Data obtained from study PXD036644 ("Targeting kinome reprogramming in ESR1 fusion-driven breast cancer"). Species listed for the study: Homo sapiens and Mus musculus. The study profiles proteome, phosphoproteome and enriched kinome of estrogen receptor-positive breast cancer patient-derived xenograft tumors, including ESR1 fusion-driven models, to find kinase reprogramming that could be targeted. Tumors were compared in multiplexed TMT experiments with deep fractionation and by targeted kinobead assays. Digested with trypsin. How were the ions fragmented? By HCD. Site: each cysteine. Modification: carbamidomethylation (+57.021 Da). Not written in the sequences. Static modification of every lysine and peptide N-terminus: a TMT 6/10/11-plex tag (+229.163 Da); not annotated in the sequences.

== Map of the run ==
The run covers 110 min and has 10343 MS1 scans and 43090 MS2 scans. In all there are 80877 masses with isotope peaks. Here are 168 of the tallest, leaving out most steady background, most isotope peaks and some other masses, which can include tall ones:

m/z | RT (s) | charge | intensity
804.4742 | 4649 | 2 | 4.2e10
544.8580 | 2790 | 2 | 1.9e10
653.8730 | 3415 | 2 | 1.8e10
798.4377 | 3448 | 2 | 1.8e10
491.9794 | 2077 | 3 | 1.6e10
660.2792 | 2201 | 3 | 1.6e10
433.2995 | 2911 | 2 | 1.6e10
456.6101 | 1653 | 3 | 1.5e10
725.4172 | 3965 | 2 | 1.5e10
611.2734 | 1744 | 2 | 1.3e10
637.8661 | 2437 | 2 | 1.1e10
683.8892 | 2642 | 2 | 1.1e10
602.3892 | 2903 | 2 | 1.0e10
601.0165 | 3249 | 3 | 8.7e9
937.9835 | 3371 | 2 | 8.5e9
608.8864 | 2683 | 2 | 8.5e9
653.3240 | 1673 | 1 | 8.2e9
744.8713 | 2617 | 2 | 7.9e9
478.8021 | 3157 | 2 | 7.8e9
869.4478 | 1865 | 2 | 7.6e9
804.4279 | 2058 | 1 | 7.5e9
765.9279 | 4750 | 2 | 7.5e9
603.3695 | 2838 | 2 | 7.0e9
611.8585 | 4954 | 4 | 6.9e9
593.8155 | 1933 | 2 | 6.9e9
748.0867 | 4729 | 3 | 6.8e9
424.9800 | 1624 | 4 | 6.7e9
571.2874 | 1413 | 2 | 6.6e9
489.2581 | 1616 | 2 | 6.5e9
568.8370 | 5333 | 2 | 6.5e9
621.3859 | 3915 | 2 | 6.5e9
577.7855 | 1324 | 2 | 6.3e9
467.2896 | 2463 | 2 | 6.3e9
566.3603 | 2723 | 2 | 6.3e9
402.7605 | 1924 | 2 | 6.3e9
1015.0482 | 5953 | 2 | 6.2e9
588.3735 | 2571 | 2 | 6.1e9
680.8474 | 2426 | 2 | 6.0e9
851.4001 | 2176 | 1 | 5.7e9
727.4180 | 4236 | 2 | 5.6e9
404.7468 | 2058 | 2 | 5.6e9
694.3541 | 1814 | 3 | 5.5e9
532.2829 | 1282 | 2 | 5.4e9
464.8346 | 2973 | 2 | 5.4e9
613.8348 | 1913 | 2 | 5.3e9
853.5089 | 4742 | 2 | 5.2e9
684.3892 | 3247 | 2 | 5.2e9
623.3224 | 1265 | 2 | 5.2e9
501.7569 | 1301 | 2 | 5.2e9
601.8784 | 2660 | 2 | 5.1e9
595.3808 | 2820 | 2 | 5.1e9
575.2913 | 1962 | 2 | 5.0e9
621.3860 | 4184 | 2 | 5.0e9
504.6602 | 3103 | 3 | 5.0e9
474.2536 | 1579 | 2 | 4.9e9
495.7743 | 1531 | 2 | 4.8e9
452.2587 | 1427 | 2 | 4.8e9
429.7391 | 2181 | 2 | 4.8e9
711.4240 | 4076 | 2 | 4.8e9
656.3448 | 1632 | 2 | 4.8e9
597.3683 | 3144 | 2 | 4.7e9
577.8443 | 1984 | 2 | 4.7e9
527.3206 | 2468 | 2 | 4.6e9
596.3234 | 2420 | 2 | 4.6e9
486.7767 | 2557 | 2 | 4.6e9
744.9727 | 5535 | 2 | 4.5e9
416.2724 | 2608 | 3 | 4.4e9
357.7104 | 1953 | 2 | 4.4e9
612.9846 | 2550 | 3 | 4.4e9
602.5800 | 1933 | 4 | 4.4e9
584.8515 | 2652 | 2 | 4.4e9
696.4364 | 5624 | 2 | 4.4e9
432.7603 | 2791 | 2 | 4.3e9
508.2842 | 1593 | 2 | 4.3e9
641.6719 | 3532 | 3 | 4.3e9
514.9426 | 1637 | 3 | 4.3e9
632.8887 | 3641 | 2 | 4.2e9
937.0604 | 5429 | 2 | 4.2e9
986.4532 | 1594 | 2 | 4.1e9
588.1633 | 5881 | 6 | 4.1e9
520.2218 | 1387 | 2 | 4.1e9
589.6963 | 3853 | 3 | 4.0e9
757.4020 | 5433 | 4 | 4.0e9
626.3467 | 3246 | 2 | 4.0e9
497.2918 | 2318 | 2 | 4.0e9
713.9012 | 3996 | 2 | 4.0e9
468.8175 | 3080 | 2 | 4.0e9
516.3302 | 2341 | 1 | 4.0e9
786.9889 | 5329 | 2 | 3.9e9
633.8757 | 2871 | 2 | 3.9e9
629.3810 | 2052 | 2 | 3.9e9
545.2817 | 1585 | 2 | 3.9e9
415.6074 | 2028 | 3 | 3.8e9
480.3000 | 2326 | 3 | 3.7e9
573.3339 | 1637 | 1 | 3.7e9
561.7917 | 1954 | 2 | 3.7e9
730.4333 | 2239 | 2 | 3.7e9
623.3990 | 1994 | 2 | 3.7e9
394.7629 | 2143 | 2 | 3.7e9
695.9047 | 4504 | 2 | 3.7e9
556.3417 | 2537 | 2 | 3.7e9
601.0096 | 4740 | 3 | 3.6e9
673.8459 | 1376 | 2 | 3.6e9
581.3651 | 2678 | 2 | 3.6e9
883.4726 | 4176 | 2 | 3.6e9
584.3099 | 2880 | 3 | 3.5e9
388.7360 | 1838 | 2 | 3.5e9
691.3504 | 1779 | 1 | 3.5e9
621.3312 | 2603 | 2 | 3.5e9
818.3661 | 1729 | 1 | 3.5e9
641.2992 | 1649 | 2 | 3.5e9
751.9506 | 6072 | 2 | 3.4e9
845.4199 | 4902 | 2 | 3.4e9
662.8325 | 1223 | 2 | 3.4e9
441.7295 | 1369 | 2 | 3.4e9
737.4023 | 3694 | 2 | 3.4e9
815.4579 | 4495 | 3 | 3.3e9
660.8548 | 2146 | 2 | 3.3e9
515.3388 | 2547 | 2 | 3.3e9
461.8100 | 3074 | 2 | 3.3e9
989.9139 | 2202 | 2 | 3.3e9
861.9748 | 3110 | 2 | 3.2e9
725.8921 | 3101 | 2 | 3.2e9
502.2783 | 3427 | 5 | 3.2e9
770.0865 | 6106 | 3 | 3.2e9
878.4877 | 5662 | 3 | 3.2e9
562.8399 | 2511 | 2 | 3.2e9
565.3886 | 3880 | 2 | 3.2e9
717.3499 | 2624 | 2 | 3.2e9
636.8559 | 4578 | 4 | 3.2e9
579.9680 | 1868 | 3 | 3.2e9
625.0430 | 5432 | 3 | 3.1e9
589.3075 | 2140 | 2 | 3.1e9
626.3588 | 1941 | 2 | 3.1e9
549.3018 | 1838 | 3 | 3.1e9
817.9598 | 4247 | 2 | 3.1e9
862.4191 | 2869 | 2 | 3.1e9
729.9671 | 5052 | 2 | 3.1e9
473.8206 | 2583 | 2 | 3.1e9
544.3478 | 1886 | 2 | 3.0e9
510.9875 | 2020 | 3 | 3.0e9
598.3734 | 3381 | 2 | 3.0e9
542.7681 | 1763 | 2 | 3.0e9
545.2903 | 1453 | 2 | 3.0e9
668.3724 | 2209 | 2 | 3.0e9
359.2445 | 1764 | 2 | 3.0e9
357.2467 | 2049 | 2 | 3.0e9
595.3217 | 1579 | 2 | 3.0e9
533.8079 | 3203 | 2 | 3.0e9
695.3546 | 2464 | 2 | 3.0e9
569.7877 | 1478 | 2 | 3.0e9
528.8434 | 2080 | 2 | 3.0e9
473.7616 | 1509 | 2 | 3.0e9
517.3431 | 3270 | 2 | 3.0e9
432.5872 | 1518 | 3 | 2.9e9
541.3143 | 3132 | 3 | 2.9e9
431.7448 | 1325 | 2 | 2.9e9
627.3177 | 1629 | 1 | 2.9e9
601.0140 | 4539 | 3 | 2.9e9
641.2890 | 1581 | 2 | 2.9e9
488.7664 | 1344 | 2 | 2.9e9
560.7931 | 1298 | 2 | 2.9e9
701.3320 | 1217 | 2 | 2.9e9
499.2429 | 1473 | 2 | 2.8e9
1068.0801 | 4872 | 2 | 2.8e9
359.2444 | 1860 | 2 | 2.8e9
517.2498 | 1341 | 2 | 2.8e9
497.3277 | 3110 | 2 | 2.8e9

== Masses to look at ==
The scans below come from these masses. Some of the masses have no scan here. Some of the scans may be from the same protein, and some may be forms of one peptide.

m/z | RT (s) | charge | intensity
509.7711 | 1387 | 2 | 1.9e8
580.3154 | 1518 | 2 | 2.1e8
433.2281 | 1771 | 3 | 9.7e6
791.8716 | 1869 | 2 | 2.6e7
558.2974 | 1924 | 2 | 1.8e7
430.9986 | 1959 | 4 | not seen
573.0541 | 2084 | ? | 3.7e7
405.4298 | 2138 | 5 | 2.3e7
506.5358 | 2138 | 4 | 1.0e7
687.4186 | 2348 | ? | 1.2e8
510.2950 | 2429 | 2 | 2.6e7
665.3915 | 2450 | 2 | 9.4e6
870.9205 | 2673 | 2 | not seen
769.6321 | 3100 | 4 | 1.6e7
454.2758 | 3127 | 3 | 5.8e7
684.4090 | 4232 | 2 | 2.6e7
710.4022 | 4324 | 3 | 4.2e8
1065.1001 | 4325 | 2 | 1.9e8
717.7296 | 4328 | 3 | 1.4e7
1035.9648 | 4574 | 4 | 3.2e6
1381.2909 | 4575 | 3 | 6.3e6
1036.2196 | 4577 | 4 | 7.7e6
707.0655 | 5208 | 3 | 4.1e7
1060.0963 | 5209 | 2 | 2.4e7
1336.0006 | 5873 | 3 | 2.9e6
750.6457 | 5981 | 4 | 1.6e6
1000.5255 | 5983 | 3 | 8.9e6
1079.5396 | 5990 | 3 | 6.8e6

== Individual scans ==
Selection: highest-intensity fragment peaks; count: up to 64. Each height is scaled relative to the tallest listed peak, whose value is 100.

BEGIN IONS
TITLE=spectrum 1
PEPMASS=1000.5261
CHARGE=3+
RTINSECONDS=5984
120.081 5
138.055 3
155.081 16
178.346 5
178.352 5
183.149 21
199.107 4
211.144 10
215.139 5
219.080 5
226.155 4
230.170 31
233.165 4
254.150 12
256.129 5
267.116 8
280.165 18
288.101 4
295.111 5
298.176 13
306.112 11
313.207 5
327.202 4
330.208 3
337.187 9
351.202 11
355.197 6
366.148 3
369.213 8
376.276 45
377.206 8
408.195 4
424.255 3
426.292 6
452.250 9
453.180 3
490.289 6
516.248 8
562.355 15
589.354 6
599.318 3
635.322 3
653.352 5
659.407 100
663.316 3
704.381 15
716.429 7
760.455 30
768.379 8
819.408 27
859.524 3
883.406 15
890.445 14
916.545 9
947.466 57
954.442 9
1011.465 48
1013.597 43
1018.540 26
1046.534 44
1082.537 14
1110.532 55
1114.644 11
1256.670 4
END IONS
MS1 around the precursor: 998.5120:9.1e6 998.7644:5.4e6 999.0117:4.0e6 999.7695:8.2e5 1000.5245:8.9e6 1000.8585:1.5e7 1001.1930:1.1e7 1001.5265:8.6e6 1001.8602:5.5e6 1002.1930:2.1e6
Assigned peaks:
ion	m/z
y1 +K	376.276
y2 +W	562.355
y3 +P	659.407
y3 2+	330.208
y4 +T	760.455
y5 +V	859.524
y6 +G	916.545
y7 +P	1013.597
y8 +T	1114.644
b1 +M(+15.99)	377.206
b2 +L	490.289
b3 +Y	653.352
b4 +D	768.379
b5 +D	883.406
b6 +A	954.442
b7 +G	1011.465
b8 +V	1110.532
b2-CH4SO	426.292
b3-CH4SO	589.354
b4-CH4SO	704.381
b5-CH4SO	819.408
b6-CH4SO	890.445
b7-CH4SO	947.466
b8-CH4SO	1046.534
b10-CH4SO	1256.670
a8	1082.537
int(PG)	155.081
int(PI-CO)	183.149
int(TP)	199.107
int(PI)	211.144
int(IT)	215.139
int(AM(+15.99))	219.080
int(GVP)	254.150
int(TPG)	256.129
int(M(+15.99)F-CO)	267.116
int(PIS-H2O)	280.165
int(SAM(+15.99)-H2O)	288.101
int(M(+15.99)F)	295.111
int(PIS)	298.176
int(SAM(+15.99))	306.112
int(TPGV)	355.197
int(AM(+15.99)F)	366.148
int(PISA)	369.213
int(M(+15.99)FI)	408.195
int(PGVTP)	452.250
int(SAM(+15.99)F)	453.180
int(PISAM(+15.99))	516.248
int(PISAM(+15.99)F)	663.316
imm F	120.081
whole tag	230.170
Best hit: M(+15.99)LYDDAGVPISAM(+15.99)FITPGVTPWK, confident, 99%

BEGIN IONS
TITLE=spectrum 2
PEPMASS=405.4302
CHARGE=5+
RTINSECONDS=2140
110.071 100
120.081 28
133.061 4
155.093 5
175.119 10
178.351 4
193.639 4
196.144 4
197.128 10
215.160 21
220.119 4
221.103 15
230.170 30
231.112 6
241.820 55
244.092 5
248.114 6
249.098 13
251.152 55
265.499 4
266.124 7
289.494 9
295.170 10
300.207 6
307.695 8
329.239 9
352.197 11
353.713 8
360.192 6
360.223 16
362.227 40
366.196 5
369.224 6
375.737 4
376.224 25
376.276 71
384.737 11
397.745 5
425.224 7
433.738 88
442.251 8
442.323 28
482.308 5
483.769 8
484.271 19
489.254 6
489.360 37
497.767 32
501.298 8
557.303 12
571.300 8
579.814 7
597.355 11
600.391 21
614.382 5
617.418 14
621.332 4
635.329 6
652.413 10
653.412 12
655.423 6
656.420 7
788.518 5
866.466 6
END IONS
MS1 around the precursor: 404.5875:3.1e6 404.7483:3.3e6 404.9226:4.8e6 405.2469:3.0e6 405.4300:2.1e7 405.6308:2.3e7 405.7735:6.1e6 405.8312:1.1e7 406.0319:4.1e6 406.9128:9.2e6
Assigned peaks:
ion	m/z
y1 +K	376.276
y2 +L	489.360
y3 +Q	617.418
b1 2+ +R	193.639
b2 +D	501.298
b2 2+	251.152
b3 +L	614.382
b3 2+	307.695
b4 2+ +H	376.224
b5 +D	866.466
b5 2+	433.738
b5 3+	289.494
b6 2+ +Q	497.767
b7 2+ +F	571.300
b8 2+ +Q	635.329
y3-NH3	600.391
y4-NH3 2+	369.224
b2-NH3	484.271
b3-NH3	597.355
b5-NH3 2+	425.224
b6-NH3 2+	489.254
int(DQ)	244.092
int(QH)	266.124
imm H	110.071
imm F	120.081
whole tag	230.170
Best hit: RDLHDQFQHQLK, confident, 99%

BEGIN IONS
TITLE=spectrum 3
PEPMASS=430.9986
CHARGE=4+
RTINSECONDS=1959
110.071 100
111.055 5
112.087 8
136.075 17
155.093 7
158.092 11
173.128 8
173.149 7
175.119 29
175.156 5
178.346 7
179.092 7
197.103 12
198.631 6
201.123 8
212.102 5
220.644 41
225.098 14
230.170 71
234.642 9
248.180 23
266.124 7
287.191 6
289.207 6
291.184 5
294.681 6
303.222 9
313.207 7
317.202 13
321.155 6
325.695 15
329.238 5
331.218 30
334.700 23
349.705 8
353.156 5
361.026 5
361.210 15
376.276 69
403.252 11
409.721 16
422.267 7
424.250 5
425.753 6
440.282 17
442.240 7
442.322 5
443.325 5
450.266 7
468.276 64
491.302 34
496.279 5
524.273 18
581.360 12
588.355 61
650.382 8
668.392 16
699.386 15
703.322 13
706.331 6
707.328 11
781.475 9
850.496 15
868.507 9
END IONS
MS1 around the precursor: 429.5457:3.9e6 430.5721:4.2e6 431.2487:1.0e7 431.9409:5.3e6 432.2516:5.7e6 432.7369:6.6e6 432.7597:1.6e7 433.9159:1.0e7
Assigned peaks:
ion	m/z
y1 +K	376.276
y2 +D	491.302
y3 +P	588.355
y3 2+	294.681
b1 +T	331.218
b2 +H	468.276
b2 2+	234.642
b3 +L	581.360
b3 2+	291.184
b4 +S	668.392
b4 2+	334.700
b5 +L	781.475
b6 +S	868.507
y4-NH3	699.386
y4-H2O 2+	349.705
b2-H2O	450.266
b4-H2O	650.382
b4-H2O 2+	325.695
b6-H2O	850.496
b6-H2O 2+	425.753
a1	303.222
a2	440.282
int(LS-CO)	173.128
int(SH-CO)	197.103
int(LS)	201.123
int(SH)	225.098
int(HQ)	266.124
int(SHQ)	353.156
imm H	110.071
whole tag	230.170
Best hit: THLSLSHQPDK, confident, 99%

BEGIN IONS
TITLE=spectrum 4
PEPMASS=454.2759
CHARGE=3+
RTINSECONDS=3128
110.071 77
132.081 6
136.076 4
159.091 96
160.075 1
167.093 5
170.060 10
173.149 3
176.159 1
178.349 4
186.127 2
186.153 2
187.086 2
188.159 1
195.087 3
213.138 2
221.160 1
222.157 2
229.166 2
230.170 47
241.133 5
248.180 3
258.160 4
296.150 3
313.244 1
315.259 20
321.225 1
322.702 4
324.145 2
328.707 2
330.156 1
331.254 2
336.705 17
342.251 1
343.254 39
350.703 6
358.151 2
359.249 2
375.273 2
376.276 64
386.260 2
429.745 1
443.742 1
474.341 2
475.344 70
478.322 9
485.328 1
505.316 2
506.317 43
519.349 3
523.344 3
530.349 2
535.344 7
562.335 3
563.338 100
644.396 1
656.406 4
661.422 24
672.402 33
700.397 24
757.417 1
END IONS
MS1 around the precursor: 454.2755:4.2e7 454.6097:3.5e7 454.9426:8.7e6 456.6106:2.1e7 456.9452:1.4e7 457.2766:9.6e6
Assigned peaks:
ion	m/z
y1 +K	376.276
y2 +V	475.344
y3 +W	661.422
b1 +L	343.254
b2 +Y	506.317
b3 +G	563.338
b4 +H	700.397
b4 2+	350.703
b5 2+ +W	443.742
y1-NH3	359.249
y3-NH3	644.396
y3-NH3 2+	322.702
a1	315.259
a2	478.322
a3	535.344
a4	672.402
int(GH-CO)	167.093
int(GH)	195.087
int(HW-CO)	296.150
int(HW)	324.145
int(YGH)	358.151
imm H	110.071
imm Y	136.076
imm W	159.091
whole tag	230.170
Best hit: LYGHWVK, probable, 90% or IYGHWVK, unlikely, 10%

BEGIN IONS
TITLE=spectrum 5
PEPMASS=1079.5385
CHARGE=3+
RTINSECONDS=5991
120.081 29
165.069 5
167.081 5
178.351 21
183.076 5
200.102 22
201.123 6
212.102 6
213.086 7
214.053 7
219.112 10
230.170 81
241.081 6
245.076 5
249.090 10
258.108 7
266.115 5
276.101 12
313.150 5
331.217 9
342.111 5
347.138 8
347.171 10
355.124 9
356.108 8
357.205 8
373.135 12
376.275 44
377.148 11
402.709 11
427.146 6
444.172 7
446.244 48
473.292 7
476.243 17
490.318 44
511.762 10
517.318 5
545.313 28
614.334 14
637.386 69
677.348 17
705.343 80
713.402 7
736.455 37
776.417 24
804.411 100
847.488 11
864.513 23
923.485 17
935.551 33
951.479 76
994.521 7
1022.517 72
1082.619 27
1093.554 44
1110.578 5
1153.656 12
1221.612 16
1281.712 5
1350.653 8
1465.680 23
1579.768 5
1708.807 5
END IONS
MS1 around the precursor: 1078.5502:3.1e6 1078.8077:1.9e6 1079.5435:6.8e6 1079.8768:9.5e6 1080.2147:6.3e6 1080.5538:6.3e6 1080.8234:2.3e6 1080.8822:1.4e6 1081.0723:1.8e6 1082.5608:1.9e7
Assigned peaks:
ion	m/z
y1 +K	376.275
y2 +N	490.318
y3 +F	637.386
y4 +V	736.455
y5 +Q	864.513
y6 +A	935.551
y7 +F	1082.619
y8 +A	1153.656
y9 +Q	1281.712
b1 +T	331.217
b2 +D	446.244
b3 +V	545.313
b4 +C	705.343
b5 +V	804.411
b6 +F	951.479
b7 +A	1022.517
b8 +A	1093.554
b9 +Q	1221.612
b10 +E	1350.653
b11 +D	1465.680
y2-NH3	473.292
y5-NH3	847.488
a3	517.318
a4	677.348
a5	776.417
a6	923.485
a7	994.521
int(AQ)	200.102
int(FA)	219.112
int(ED)	245.076
int(TM(+15.99))	249.090
int(QE)	258.108
int(M(+15.99)Q)	276.101
int(M(+15.99)QA)	347.138
int(QAF)	347.171
int(QED-H2O)	355.124
int(QED)	373.135
int(TM(+15.99)Q)	377.148
int(AQED)	444.172
imm F	120.081
whole tag	230.170
Best hit: TDVCVFAAQEDLETM(+15.99)QAFAQVFNK, confident, 99%

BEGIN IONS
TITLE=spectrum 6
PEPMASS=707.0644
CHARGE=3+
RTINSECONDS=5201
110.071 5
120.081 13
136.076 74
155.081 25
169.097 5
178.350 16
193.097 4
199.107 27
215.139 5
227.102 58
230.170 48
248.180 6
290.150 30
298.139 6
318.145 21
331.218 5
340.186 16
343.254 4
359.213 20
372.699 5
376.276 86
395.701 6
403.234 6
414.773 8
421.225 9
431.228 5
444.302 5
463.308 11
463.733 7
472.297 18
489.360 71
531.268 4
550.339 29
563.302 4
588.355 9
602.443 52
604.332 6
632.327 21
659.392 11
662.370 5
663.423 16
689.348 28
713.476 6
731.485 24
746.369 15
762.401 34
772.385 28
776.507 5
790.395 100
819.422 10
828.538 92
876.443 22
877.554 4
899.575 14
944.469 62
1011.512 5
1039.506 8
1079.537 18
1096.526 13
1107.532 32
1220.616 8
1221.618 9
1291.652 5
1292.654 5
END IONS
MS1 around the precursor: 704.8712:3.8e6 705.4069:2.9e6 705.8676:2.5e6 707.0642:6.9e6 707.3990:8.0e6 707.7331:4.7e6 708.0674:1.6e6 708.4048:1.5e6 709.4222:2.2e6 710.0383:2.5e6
Assigned peaks:
ion	m/z
y1 +K	376.276
y2 +L	489.360
y3 +I	602.443
y4 +E	731.485
y5 +P	828.538
y5 2+	414.773
y6 +A	899.575
b1 +E	359.213
b2 +L	472.297
b3 +C	632.327
b4 +G	689.348
b5 +T	790.395
b7 +PG	944.469
b8 +Y	1107.532
b9 +L	1220.616
b10 +A	1291.652
y4-H2O	713.476
b5-H2O	772.385
a1	331.218
a2	444.302
a3	604.332
a5	762.401
a8	1079.537
int(PG)	155.081
int(AP)	169.097
int(TP)	199.107
int(PE)	227.102
int(APE)	298.139
int(PGY)	318.145
int(PEI)	340.186
int(PGYL)	431.228
imm Y	136.076
whole tag	230.170
b9 isotope	1221.618
b10 isotope	1292.654
Best hit: ELCGTPGYLAPEILK, confident, 99%

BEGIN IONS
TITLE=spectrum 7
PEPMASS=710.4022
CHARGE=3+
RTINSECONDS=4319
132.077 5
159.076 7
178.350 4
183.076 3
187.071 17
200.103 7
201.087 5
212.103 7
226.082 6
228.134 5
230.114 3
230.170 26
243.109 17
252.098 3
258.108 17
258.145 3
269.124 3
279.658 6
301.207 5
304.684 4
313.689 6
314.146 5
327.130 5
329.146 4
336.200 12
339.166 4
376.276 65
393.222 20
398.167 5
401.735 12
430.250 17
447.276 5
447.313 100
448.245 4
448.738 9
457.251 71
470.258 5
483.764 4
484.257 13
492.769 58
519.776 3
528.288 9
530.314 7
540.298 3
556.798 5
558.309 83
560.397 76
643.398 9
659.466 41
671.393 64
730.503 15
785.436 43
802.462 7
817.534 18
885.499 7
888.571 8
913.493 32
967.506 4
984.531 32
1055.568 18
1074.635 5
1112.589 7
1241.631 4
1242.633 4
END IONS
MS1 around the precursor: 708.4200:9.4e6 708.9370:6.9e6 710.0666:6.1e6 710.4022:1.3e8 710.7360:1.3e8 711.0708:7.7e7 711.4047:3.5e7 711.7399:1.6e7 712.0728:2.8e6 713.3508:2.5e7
Assigned peaks:
ion	m/z
y1 +K	376.276
y2 +A	447.313
y3 +L	560.397
y4 +V	659.466
y5 +A	730.503
y6 +S	817.534
y7 +A	888.571
y9 +GE	1074.635
b1 +A	301.207
b2 +E	430.250
b3 +Q	558.309
b4 +I	671.393
b5 +N	785.436
b6 +Q	913.493
b7 +A	984.531
b8 +A	1055.568
b9 +G	1112.589
b10 +E	1241.631
b3-H2O	540.298
b7-NH3	967.506
a3	530.314
a4	643.398
a6	885.499
int(AS)	159.076
int(EA-H2O)	183.076
int(GE)	187.071
int(QA)	200.103
int(EA)	201.087
int(ASA-H2O)	212.103
int(IN)	228.134
int(ASA)	230.114
int(NQ)	243.109
int(EQ)	258.108
int(SAV)	258.145
int(NQA)	314.146
int(AAGE)	329.146
whole tag	230.170
b10 isotope	1242.633
Best hit: AEQINQAAGEASAVLAK, confident, 99%

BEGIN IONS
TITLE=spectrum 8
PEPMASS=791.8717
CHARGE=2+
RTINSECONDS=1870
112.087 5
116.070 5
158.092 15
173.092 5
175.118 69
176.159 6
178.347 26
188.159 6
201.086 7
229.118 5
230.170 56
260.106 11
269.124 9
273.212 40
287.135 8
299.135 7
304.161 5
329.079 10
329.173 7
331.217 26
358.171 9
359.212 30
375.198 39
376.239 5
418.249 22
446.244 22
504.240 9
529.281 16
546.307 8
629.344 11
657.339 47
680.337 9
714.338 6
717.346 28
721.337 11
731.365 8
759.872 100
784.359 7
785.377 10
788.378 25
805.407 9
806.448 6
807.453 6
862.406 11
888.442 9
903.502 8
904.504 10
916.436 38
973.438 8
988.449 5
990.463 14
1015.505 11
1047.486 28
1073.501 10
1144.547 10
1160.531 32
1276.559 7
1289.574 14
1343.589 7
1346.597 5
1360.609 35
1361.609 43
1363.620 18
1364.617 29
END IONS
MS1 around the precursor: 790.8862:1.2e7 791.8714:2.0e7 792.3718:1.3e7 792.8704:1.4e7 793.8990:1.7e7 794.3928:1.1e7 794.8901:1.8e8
Assigned peaks:
ion	m/z
y1 +R	175.118
y2 +E	304.161
y3 +A	375.198
y4 +E	504.240
y6 +QV	731.365
y7 +M	862.406
y8 +Q	990.463
b1 +E	359.212
b2 +S	446.244
b4 +M(+15.99)Q	721.337
y1-NH3	158.092
y2-NH3	287.135
y3-NH3	358.171
y6-NH3	714.338
y8-NH3	973.438
y9-CH4SO	1073.501
y10-CH4SO	1160.531
b3-CH4SO	529.281
b4-CH4SO	657.339
b5-CH4SO	788.378
b6-CH4SO	916.436
b7-CH4SO	1015.505
b8-CH4SO	1144.547
a1	331.217
a2	418.249
parent-CH4SO 2+	759.872
imm R-NH3	112.087
whole tag	230.170
Best hit: ESM(+15.99)QMQVEAER, confident, 99%

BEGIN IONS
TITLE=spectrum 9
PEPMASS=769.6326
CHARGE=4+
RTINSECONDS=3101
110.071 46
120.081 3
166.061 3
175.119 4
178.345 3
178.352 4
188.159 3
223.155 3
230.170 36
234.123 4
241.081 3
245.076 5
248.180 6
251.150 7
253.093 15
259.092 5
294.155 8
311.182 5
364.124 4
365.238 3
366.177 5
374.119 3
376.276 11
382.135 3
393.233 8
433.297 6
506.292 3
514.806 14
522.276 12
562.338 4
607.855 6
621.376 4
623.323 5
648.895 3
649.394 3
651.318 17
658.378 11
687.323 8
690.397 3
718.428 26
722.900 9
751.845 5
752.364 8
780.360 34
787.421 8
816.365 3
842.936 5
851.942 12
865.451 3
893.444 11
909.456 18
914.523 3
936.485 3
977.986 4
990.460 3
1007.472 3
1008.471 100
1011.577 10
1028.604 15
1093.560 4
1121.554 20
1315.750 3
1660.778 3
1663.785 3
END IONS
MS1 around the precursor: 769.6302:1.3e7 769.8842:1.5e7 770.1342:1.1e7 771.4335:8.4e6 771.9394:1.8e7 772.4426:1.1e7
Assigned peaks:
ion	m/z
y1 +K	376.276
y4 +GST	621.376
y5 +P	718.428
y8 +PGR	1028.604
y8 2+	514.806
y10 2+ +SV	607.855
y11 +T	1315.750
y11 2+	658.378
y12 2+ +E	722.900
y13 2+ +E	787.421
y14 2+ +E	851.942
y15 2+ +D	909.456
y16 2+ +H	977.986
b1 +Y	393.233
b2 +E	522.276
b3 +E	651.318
b4 +E	780.360
b5 +L	893.444
b6 +D	1008.471
b7 +L	1121.554
b9 2+ +HD	687.323
b10 2+ +E	751.845
b11 2+ +E	816.365
y7-NH3	914.523
y8-NH3	1011.577
y8-NH3 2+	506.292
y14-H2O 2+	842.936
b6-H2O	990.460
a1	365.238
a3	623.323
a4	752.364
a5	865.451
a7	1093.560
int(LH-CO)	223.155
int(EE-H2O)	241.081
int(DE)	245.076
int(LH)	251.150
int(HD)	253.093
int(EE)	259.092
int(PGR)	311.182
int(HDE-H2O)	364.124
int(DLH)	366.177
int(DEE)	374.119
int(HDE)	382.135
imm H	110.071
whole tag	230.170
Best hit: YEEELDLHDEEETSVPGRPGSTK, confident, 99%

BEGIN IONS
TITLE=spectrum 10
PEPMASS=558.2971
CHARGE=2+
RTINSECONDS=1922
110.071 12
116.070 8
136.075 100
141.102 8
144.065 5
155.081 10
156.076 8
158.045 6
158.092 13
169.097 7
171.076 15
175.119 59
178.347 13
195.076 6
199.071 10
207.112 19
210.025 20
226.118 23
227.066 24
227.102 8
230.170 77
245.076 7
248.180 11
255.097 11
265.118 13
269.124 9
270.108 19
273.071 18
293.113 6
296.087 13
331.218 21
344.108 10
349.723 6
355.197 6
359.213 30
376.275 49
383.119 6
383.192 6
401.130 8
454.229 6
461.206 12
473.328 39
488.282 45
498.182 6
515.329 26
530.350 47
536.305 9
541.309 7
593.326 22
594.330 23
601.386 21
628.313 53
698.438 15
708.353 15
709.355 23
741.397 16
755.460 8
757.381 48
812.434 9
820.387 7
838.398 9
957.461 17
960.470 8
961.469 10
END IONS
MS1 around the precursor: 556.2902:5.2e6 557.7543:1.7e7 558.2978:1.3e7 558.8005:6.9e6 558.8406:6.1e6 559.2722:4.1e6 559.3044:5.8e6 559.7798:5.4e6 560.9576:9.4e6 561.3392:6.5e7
Assigned peaks:
ion	m/z
y1 +R	175.119
y4 +LAE	488.282
y7 +PGD	757.381
b1 +E	359.213
b4 +PGD	628.313
b5 +L	741.397
b6 +A	812.434
y1-NH3	158.092
a1	331.218
int(PGD)	270.108
int(PGDL)	383.192
int(PGDLA)	454.229
whole tag	230.170
Best hit: EPGDLAER, confident, 98%

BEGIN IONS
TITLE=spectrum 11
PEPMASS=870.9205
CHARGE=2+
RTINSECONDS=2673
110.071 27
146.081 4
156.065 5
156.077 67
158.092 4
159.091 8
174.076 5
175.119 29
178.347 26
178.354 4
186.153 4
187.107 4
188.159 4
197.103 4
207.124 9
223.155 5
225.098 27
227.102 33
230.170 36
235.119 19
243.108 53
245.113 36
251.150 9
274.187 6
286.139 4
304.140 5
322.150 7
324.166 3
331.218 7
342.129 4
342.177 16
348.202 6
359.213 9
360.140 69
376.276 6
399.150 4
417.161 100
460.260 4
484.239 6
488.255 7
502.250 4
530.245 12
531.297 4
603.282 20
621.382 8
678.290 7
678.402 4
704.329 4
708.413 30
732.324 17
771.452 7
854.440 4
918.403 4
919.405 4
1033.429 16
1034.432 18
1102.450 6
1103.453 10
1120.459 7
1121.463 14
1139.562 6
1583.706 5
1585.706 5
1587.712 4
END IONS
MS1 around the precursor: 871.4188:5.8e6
Assigned peaks:
ion	m/z
y1 +R	175.119
y2 +V	274.187
y5 +PHI	621.382
y6 +S	708.413
b1 +E	359.213
b2 +E	488.255
b3 +D	603.282
b4 +E	732.324
b5 +W	918.403
b6 +D	1033.429
b7 +S	1120.459
y1-NH3	158.092
b7-H2O	1102.450
a1	331.218
a2	460.260
a4	704.329
int(SPH-H2O)	304.140
int(SPH)	322.150
int(PHI)	348.202
imm H	110.071
imm W	159.091
whole tag	230.170
b5 isotope	919.405
b6 isotope	1034.432
Best hit: EEDEWDSPHIVR, confident, 99%

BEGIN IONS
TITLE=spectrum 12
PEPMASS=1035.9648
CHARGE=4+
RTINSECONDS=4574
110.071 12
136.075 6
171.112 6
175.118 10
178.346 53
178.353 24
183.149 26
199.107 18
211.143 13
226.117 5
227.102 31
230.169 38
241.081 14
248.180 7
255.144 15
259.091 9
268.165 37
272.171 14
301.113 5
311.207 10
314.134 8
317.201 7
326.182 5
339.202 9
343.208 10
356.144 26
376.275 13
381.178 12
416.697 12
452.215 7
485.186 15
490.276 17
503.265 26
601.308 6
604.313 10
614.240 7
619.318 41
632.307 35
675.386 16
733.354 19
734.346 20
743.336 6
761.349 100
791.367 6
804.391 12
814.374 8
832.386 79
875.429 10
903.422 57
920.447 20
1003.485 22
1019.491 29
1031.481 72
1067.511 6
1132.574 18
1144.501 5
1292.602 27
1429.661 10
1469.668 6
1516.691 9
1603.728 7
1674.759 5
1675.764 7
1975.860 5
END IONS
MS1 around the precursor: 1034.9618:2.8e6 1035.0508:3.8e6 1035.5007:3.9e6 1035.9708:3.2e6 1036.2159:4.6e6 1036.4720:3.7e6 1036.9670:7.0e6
Assigned peaks:
ion	m/z
y1 +R	175.118
y2 +P	272.171
y3 +A	343.208
y4 +F	490.276
y5 +E	619.318
y6 +D	734.346
y8 +WV	1019.491
y9 +L	1132.574
y10 +C	1292.602
y11 +H	1429.661
y12 +S	1516.691
y13 +S	1603.728
y14 +A	1674.759
y20 2+	1144.501
b1 +S	317.201
b3 +GE	503.265
b4 +E	632.307
b5 +E	761.349
b6 +A	832.386
b7 +A	903.422
b8 +Q	1031.481
y2-NH3	255.144
y3-NH3	326.182
y5-H2O	601.308
b5-H2O	743.336
b6-H2O	814.374
a4	604.313
a5	733.354
a6	804.391
a7	875.429
a8	1003.485
int(LG)	171.112
int(PL-CO)	183.149
int(PT)	199.107
int(PL)	211.143
int(QP)	226.117
int(PE)	227.102
int(EE-H2O)	241.081
int(EE)	259.091
int(PLG)	268.165
int(DGQ)	301.113
int(PTD)	314.134
int(QPL)	339.202
int(PEE)	356.144
int(PEEE)	485.186
int(PTDGQD)	614.240
imm H	110.071
whole tag	230.169
y14 isotope	1675.764
Best hit: SGEEEAAQPLGAPEEEPTDGQDASSHCLWVDEFAPR, confident, 99%

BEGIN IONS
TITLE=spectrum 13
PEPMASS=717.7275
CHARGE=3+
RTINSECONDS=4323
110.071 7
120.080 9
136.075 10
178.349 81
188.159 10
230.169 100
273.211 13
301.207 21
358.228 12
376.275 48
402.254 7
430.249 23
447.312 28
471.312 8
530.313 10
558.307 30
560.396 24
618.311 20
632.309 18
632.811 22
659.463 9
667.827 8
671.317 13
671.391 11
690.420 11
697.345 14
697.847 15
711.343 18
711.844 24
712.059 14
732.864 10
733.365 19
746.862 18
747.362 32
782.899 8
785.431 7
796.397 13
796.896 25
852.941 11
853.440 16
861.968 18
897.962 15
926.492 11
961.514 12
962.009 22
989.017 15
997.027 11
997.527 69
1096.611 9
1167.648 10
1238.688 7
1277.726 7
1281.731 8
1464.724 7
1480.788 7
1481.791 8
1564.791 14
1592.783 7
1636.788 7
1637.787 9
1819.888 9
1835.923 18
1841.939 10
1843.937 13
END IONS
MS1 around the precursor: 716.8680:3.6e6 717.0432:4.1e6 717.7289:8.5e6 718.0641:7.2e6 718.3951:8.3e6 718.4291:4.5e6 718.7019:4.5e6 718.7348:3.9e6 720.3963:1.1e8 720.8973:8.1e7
Compared with scan 7, this peptide measures about 21.98 Da heavier. Recurring here: scan 7's b2, b3, b4, b5, y1, y2, y3 and y4. Moved by the same mass: that scan's y9 to 1096.611.
Assigned peaks:
ion	m/z
y1 +K	376.275
y2 +A	447.312
y3 +L	560.396
y4 +V	659.463
y9	1096.611
y10 +A	1167.648
y11 +A	1238.688
y13 +NQ	1480.788
b1 +A	301.207
b2 +E	430.249
b3 +Q	558.307
b4 +I	671.391
b5 +N	785.431
a1	273.211
a2	402.254
a3	530.313
parent-NH3 3+	712.059
whole tag	230.169
y13 isotope	1481.791
Best hit: AEQINQAAGEASAVLAK and a sodium ion in place of a proton (+21.982 Da), position not fixed by the fragments, probable, 90%

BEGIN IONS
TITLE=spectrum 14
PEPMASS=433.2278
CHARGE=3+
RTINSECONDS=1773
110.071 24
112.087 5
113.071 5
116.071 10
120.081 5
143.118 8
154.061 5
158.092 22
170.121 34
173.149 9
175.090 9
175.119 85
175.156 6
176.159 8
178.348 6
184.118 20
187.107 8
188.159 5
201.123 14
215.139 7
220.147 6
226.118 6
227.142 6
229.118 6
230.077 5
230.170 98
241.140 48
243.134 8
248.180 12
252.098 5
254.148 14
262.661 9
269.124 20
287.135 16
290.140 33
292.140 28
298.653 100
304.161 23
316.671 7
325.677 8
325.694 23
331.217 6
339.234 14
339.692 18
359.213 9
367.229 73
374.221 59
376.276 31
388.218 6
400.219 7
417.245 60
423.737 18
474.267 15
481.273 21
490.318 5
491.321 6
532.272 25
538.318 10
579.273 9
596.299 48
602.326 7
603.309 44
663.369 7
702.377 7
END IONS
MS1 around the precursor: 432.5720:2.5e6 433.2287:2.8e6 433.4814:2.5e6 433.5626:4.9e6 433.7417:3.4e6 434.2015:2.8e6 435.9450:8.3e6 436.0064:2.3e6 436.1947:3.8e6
Assigned peaks:
ion	m/z
y1 +R	175.119
y2 +E	304.161
y3 +L	417.245
y4 +D	532.272
y5 +A	603.309
y6 +V	702.377
b1 +H	367.229
b1 2+	184.118
b2 +N	481.273
b2 2+	241.140
b3 +D	596.299
b3 2+	298.653
y1-NH3	158.092
y2-NH3	287.135
y3-NH3	400.219
b3-NH3	579.273
b3-NH3 2+	290.140
a1	339.234
int(DL-CO)	201.123
int(LE-CO)	215.139
int(DL)	229.118
int(ND)	230.077
int(LE)	243.134
imm H	110.071
imm R-NH3	112.087
whole tag	230.170
Best hit: HNDVADLER, confident, 99%

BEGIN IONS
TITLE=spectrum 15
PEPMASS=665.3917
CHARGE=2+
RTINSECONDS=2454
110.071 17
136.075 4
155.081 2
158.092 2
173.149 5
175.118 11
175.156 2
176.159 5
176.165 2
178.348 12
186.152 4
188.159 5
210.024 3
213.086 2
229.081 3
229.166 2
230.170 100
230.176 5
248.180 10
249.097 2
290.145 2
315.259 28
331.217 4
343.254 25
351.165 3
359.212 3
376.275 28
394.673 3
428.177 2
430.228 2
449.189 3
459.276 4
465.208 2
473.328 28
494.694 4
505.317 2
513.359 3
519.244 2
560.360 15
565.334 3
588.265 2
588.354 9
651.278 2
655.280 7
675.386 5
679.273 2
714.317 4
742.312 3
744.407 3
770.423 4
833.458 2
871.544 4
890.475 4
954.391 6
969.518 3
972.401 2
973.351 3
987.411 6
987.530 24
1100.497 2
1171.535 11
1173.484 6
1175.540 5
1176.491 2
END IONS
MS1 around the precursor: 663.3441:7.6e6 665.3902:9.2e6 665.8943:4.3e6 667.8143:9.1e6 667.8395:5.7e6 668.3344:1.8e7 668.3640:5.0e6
Assigned peaks:
ion	m/z
y1 +K	376.275
y2 +P	473.328
y3 +S	560.360
y4 +D	675.386
y6 +GT	833.458
y7 +G	890.475
y8 +P	987.530
b1 +I	343.254
b6	770.423
y8-H2O	969.518
a1	315.259
int(PGGTD)	428.177
whole tag	230.170
Best hit: IPGGTDSPK, confident, 99%

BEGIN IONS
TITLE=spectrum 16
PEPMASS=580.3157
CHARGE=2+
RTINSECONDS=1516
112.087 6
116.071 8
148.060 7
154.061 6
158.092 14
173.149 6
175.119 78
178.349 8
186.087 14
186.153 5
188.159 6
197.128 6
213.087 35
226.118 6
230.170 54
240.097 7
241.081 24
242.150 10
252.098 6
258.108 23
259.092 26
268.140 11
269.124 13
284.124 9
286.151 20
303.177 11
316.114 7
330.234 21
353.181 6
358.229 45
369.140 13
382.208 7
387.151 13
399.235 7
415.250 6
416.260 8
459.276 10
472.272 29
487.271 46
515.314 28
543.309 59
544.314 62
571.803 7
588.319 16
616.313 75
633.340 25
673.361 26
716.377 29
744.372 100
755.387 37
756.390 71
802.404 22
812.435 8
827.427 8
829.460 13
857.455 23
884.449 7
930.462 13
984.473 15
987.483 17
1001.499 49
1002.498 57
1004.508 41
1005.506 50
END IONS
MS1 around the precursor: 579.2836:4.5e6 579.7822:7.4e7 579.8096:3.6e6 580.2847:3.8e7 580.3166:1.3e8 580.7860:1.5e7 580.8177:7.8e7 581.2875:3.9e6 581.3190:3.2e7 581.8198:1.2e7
Assigned peaks:
ion	m/z
y1 +R	175.119
y2 +Q	303.177
y3 +L	416.260
y4 +Q	544.314
y5 +E	673.361
y6 +E	802.404
b1 +Q	358.229
b2 +E	487.271
b3 +E	616.313
b4 +Q	744.372
b5 +L	857.455
y1-NH3	158.092
y2-NH3	286.151
y3-NH3	399.235
a1	330.234
a2	459.276
a3	588.319
a4	716.377
a5	829.460
parent-NH3 2+	571.803
int(EEQ-H2O)	369.140
int(EEQ)	387.151
imm R-NH3	112.087
whole tag	230.170
Best hit: QEEQLQR, confident, 99%

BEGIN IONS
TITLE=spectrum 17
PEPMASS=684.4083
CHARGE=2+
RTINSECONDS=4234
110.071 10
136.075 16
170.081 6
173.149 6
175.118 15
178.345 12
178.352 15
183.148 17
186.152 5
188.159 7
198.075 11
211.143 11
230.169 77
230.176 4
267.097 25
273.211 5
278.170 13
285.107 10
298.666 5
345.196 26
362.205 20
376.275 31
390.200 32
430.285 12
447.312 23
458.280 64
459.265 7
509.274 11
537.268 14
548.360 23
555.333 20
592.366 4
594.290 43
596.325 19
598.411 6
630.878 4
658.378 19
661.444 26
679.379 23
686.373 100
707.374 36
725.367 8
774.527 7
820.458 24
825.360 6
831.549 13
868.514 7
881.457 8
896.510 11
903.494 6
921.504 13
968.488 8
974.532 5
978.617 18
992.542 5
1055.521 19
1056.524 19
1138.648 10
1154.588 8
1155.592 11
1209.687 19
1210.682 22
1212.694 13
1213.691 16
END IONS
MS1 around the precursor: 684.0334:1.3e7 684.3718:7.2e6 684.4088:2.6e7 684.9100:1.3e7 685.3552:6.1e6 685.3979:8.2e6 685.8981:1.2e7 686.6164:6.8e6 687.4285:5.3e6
Assigned peaks:
ion	m/z
y1 +K	376.275
y2 +A	447.312
y3 +T	548.360
y4 +L	661.444
y5 +I	774.527
y6 +G	831.549
y7 +F	978.617
b1 +C	390.200
b2 +F	537.268
b3 +G	594.290
b4 +I	707.374
b5 +L	820.458
b6 +T	921.504
b7 +A	992.542
y2-NH3	430.285
b6-H2O	903.494
b7-H2O	974.532
a1	362.205
a2	509.274
a4	679.379
whole tag	230.169
Best hit: CFGILTAK, confident, 99%

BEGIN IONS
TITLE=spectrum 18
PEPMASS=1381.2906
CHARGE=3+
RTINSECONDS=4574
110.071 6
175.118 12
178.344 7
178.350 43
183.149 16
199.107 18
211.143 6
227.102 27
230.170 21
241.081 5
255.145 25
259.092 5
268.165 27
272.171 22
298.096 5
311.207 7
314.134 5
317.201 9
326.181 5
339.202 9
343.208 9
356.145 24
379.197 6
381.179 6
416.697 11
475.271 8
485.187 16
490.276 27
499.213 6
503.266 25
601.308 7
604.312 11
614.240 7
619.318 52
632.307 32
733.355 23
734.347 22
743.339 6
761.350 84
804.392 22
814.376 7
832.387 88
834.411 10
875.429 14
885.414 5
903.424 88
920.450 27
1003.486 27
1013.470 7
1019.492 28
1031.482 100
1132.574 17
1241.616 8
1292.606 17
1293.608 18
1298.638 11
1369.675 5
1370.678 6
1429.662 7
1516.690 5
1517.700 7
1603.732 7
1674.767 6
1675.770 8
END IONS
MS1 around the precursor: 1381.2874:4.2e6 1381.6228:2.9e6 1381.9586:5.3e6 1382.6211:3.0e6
Assigned peaks:
ion	m/z
y1 +R	175.118
y2 +P	272.171
y3 +A	343.208
y4 +F	490.276
y5 +E	619.318
y6 +D	734.347
y8 +WV	1019.492
y9 +L	1132.574
y10 +C	1292.606
y11 +H	1429.662
y12 +S	1516.690
y13 +S	1603.732
y14 +A	1674.767
b1 +S	317.201
b3 +GE	503.266
b4 +E	632.307
b5 +E	761.350
b6 +A	832.387
b7 +A	903.424
b8 +Q	1031.482
b10 +PL	1241.616
b11 +G	1298.638
b12 +A	1369.675
y2-NH3	255.145
y3-NH3	326.181
y5-H2O	601.308
b5-H2O	743.339
b6-H2O	814.376
b7-H2O	885.414
b8-H2O	1013.470
a3	475.271
a4	604.312
a5	733.355
a6	804.392
a7	875.429
a8	1003.486
int(PL-CO)	183.149
int(PT)	199.107
int(PL)	211.143
int(PE)	227.102
int(EE-H2O)	241.081
int(EE)	259.092
int(PLG)	268.165
int(HC)	298.096
int(PTD)	314.134
int(QPL)	339.202
int(PEE)	356.145
int(PEEE)	485.187
int(PTDGQ)	499.213
int(PTDGQD)	614.240
imm H	110.071
whole tag	230.170
y10 isotope	1293.608
b12 isotope	1370.678
y12 isotope	1517.700
y14 isotope	1675.770
Best hit: SGEEEAAQPLGAPEEEPTDGQDASSHCLWVDEFAPR via the M+1 peak, confident, 98%

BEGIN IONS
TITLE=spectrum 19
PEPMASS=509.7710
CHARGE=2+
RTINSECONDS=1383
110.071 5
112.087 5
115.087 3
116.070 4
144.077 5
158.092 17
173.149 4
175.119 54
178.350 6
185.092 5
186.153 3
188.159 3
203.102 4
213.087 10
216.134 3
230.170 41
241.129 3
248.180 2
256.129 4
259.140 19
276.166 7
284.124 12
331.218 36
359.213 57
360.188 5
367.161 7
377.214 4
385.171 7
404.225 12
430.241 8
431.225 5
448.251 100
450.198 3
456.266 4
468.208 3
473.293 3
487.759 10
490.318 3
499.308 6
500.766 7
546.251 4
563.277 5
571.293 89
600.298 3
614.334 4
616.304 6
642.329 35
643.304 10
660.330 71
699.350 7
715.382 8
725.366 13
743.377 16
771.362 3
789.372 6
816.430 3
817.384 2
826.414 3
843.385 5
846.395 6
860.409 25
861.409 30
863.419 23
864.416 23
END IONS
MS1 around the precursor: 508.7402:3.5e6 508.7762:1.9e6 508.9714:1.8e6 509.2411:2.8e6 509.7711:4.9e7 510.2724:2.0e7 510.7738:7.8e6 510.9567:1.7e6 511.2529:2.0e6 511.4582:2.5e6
Assigned peaks:
ion	m/z
y1 +R	175.119
y2 +T	276.166
y3 +T	377.214
y4 +A	448.251
y5 +D	563.277
y6 +P	660.330
b1 +E	359.213
b2 +P	456.266
b3 +D	571.293
b4 +A	642.329
b5 +T	743.377
y1-NH3	158.092
y2-NH3	259.140
y3-NH3	360.188
y4-H2O	430.241
y4-NH3	431.225
y5-NH3	546.251
y6-NH3	643.304
b5-H2O	725.366
b6-H2O	826.414
a1	331.218
a4	614.334
a5	715.382
parent-H2O 2+	500.766
int(PD-CO)	185.092
int(TT)	203.102
int(PD)	213.087
int(PDA)	284.124
int(PDAT)	385.171
imm R-NH3	112.087
whole tag	230.170
Best hit: EPDATTR, confident, 99%

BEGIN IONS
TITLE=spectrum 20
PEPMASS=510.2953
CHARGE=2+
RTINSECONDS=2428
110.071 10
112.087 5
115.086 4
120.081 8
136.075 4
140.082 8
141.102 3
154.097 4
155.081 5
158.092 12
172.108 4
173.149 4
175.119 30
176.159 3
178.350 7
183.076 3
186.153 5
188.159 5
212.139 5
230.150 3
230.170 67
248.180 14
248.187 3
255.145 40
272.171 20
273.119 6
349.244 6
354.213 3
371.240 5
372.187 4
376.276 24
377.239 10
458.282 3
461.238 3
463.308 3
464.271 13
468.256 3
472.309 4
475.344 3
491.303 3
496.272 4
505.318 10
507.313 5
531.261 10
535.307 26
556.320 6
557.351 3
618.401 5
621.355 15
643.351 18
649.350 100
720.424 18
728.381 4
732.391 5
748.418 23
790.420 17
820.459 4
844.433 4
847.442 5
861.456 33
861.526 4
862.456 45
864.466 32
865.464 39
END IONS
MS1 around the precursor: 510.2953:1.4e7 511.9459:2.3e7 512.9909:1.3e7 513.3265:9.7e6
Assigned peaks:
ion	m/z
y1 +R	175.119
y2 +P	272.171
y3 +V	371.240
y5 +AN	556.320
y6 +S	643.351
b1 +F	377.239
b2 +S	464.271
b3 +A	535.307
b4 +N	649.350
b5 +V	748.418
y1-NH3	158.092
y2-NH3	255.145
y3-NH3	354.213
y4-NH3	468.256
a1	349.244
a3	507.313
a4	621.355
a5	720.424
int(SAN)	273.119
int(SANV)	372.187
imm R-NH3	112.087
imm F	120.081
whole tag	230.170
Best hit: FSANVPR, confident, 99%

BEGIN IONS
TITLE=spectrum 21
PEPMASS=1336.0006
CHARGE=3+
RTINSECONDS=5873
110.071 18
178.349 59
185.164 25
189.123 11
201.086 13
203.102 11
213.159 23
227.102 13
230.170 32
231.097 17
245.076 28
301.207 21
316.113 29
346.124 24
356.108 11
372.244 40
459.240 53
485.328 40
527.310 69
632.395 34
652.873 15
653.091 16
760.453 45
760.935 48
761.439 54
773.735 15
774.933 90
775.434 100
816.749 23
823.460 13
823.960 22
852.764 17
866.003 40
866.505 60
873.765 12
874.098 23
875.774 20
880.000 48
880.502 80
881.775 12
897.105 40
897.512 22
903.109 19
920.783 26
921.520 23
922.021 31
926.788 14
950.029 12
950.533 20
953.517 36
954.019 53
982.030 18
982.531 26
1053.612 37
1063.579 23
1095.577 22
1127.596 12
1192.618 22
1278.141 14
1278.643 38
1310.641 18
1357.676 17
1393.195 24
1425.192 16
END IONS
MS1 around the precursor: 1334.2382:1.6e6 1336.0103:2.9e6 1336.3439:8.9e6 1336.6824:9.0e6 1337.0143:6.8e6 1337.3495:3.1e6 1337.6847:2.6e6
Assigned peaks:
ion	m/z
y2 +LG	189.123
b1 +A	301.207
b2 +A	372.244
b3 +L	485.328
b4 +F	632.395
b5 +Q	760.453
b6 +H	897.512
b7 +R	1053.612
b7 2+	527.310
b10 2+ +PPG	652.873
b12 2+ +PF	774.933
b13 2+ +P	823.460
b14 2+ +I	880.000
b15 2+ +M(+15.99)	953.517
b16 2+ +G	982.030
int(EEG)	316.113
int(TED)	346.124
imm H	110.071
whole tag	230.170
b12 2+ isotope	775.434
b13 2+ isotope	823.960
b14 2+ isotope	880.502
b15 2+ isotope	954.019
b16 2+ isotope	982.531
Best hit: AALFQHRPPGPFPIM(+15.99)GPEEEGDSAAITEDEAVLVLG, probable, 90%

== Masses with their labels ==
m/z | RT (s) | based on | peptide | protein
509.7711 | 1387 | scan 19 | EPDATTR | TRNT1
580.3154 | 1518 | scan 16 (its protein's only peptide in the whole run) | QEEQLQR | B3GAT3 (rests on one peptide)
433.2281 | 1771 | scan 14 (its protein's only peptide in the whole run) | HNDVADLER | Sptlc1 (rests on one peptide)
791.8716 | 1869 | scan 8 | ESM(+15.99)QMQVEAER | Stoml2
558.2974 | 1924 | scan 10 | EPGDLAER | TEPSIN
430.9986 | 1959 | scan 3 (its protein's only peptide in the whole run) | THLSLSHQPDK | MTHFD1L (rests on one peptide)
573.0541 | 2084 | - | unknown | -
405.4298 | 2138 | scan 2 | RDLHDQFQHQLK | Vps11
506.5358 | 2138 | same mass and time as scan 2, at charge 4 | RDLHDQFQHQLK | Vps11
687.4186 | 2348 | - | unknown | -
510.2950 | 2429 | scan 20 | FSANVPR | DICER1
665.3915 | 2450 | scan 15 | IPGGTDSPK | TEPSIN
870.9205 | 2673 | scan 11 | EEDEWDSPHIVR | P4HA2
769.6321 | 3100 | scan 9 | YEEELDLHDEEETSVPGRPGSTK | DICER1
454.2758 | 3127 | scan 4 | LYGHWVK | PHKG2 (or a close relative)
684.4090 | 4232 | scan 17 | CFGILTAK | DICER1
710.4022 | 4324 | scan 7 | AEQINQAAGEASAVLAK | Stoml2
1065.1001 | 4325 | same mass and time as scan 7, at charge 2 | AEQINQAAGEASAVLAK | Stoml2
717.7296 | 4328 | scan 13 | AEQINQAAGEASAVLAK and a sodium ion in place of a proton (+21.982 Da), position not fixed by the fragments | Stoml2
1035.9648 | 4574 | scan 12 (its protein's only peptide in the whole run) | SGEEEAAQPLGAPEEEPTDGQDASSHCLWVDEFAPR | CHTF18 (rests on one peptide)
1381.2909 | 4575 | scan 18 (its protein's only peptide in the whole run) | SGEEEAAQPLGAPEEEPTDGQDASSHCLWVDEFAPR via the M+1 peak | CHTF18 (rests on one peptide)
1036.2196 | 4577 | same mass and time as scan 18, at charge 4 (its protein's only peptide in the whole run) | SGEEEAAQPLGAPEEEPTDGQDASSHCLWVDEFAPR via the M+1 peak | CHTF18 (rests on one peptide)
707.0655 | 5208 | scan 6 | ELCGTPGYLAPEILK | PHKG2
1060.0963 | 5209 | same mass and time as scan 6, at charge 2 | ELCGTPGYLAPEILK | PHKG2
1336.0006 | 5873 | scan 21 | AALFQHRPPGPFPIM(+15.99)GPEEEGDSAAITEDEAVLVLG | PHKG2
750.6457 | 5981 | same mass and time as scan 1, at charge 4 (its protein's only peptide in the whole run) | M(+15.99)LYDDAGVPISAM(+15.99)FITPGVTPWK | SMPDL3B (rests on one peptide)
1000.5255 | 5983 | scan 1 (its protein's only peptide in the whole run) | M(+15.99)LYDDAGVPISAM(+15.99)FITPGVTPWK | SMPDL3B (rests on one peptide)
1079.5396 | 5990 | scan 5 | TDVCVFAAQEDLETM(+15.99)QAFAQVFNK | BZW1

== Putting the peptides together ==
- Scans 4, 6 and 21: 3 peptides of Phosphorylase b kinase gamma catalytic chain, liver/testis isoform (PHKG2, P15735, Homo sapiens). These scans cover residues 186-200, 357-363 and 371-406 of its 406 residues. 1 of the peptides could also come from a close relative.
- Scans 7, 8 and 13: 2 peptides of Stomatin-like protein 2, mitochondrial (Stoml2, Q99JB2, Mus musculus). These scans cover residues 188-198 and 234-250 of its 353 residues.
- Scans 9, 17 and 20: 3 peptides of Endoribonuclease Dicer (DICER1, Q9UPY3, Homo sapiens). These scans cover residues 722-744, 801-808 and 1845-1851 of its 1922 residues.
- Scans 10 and 15: 2 peptides of AP-4 complex accessory subunit Tepsin (TEPSIN, Q96N21, Homo sapiens). These scans cover residues 227-234 and 449-457 of its 525 residues.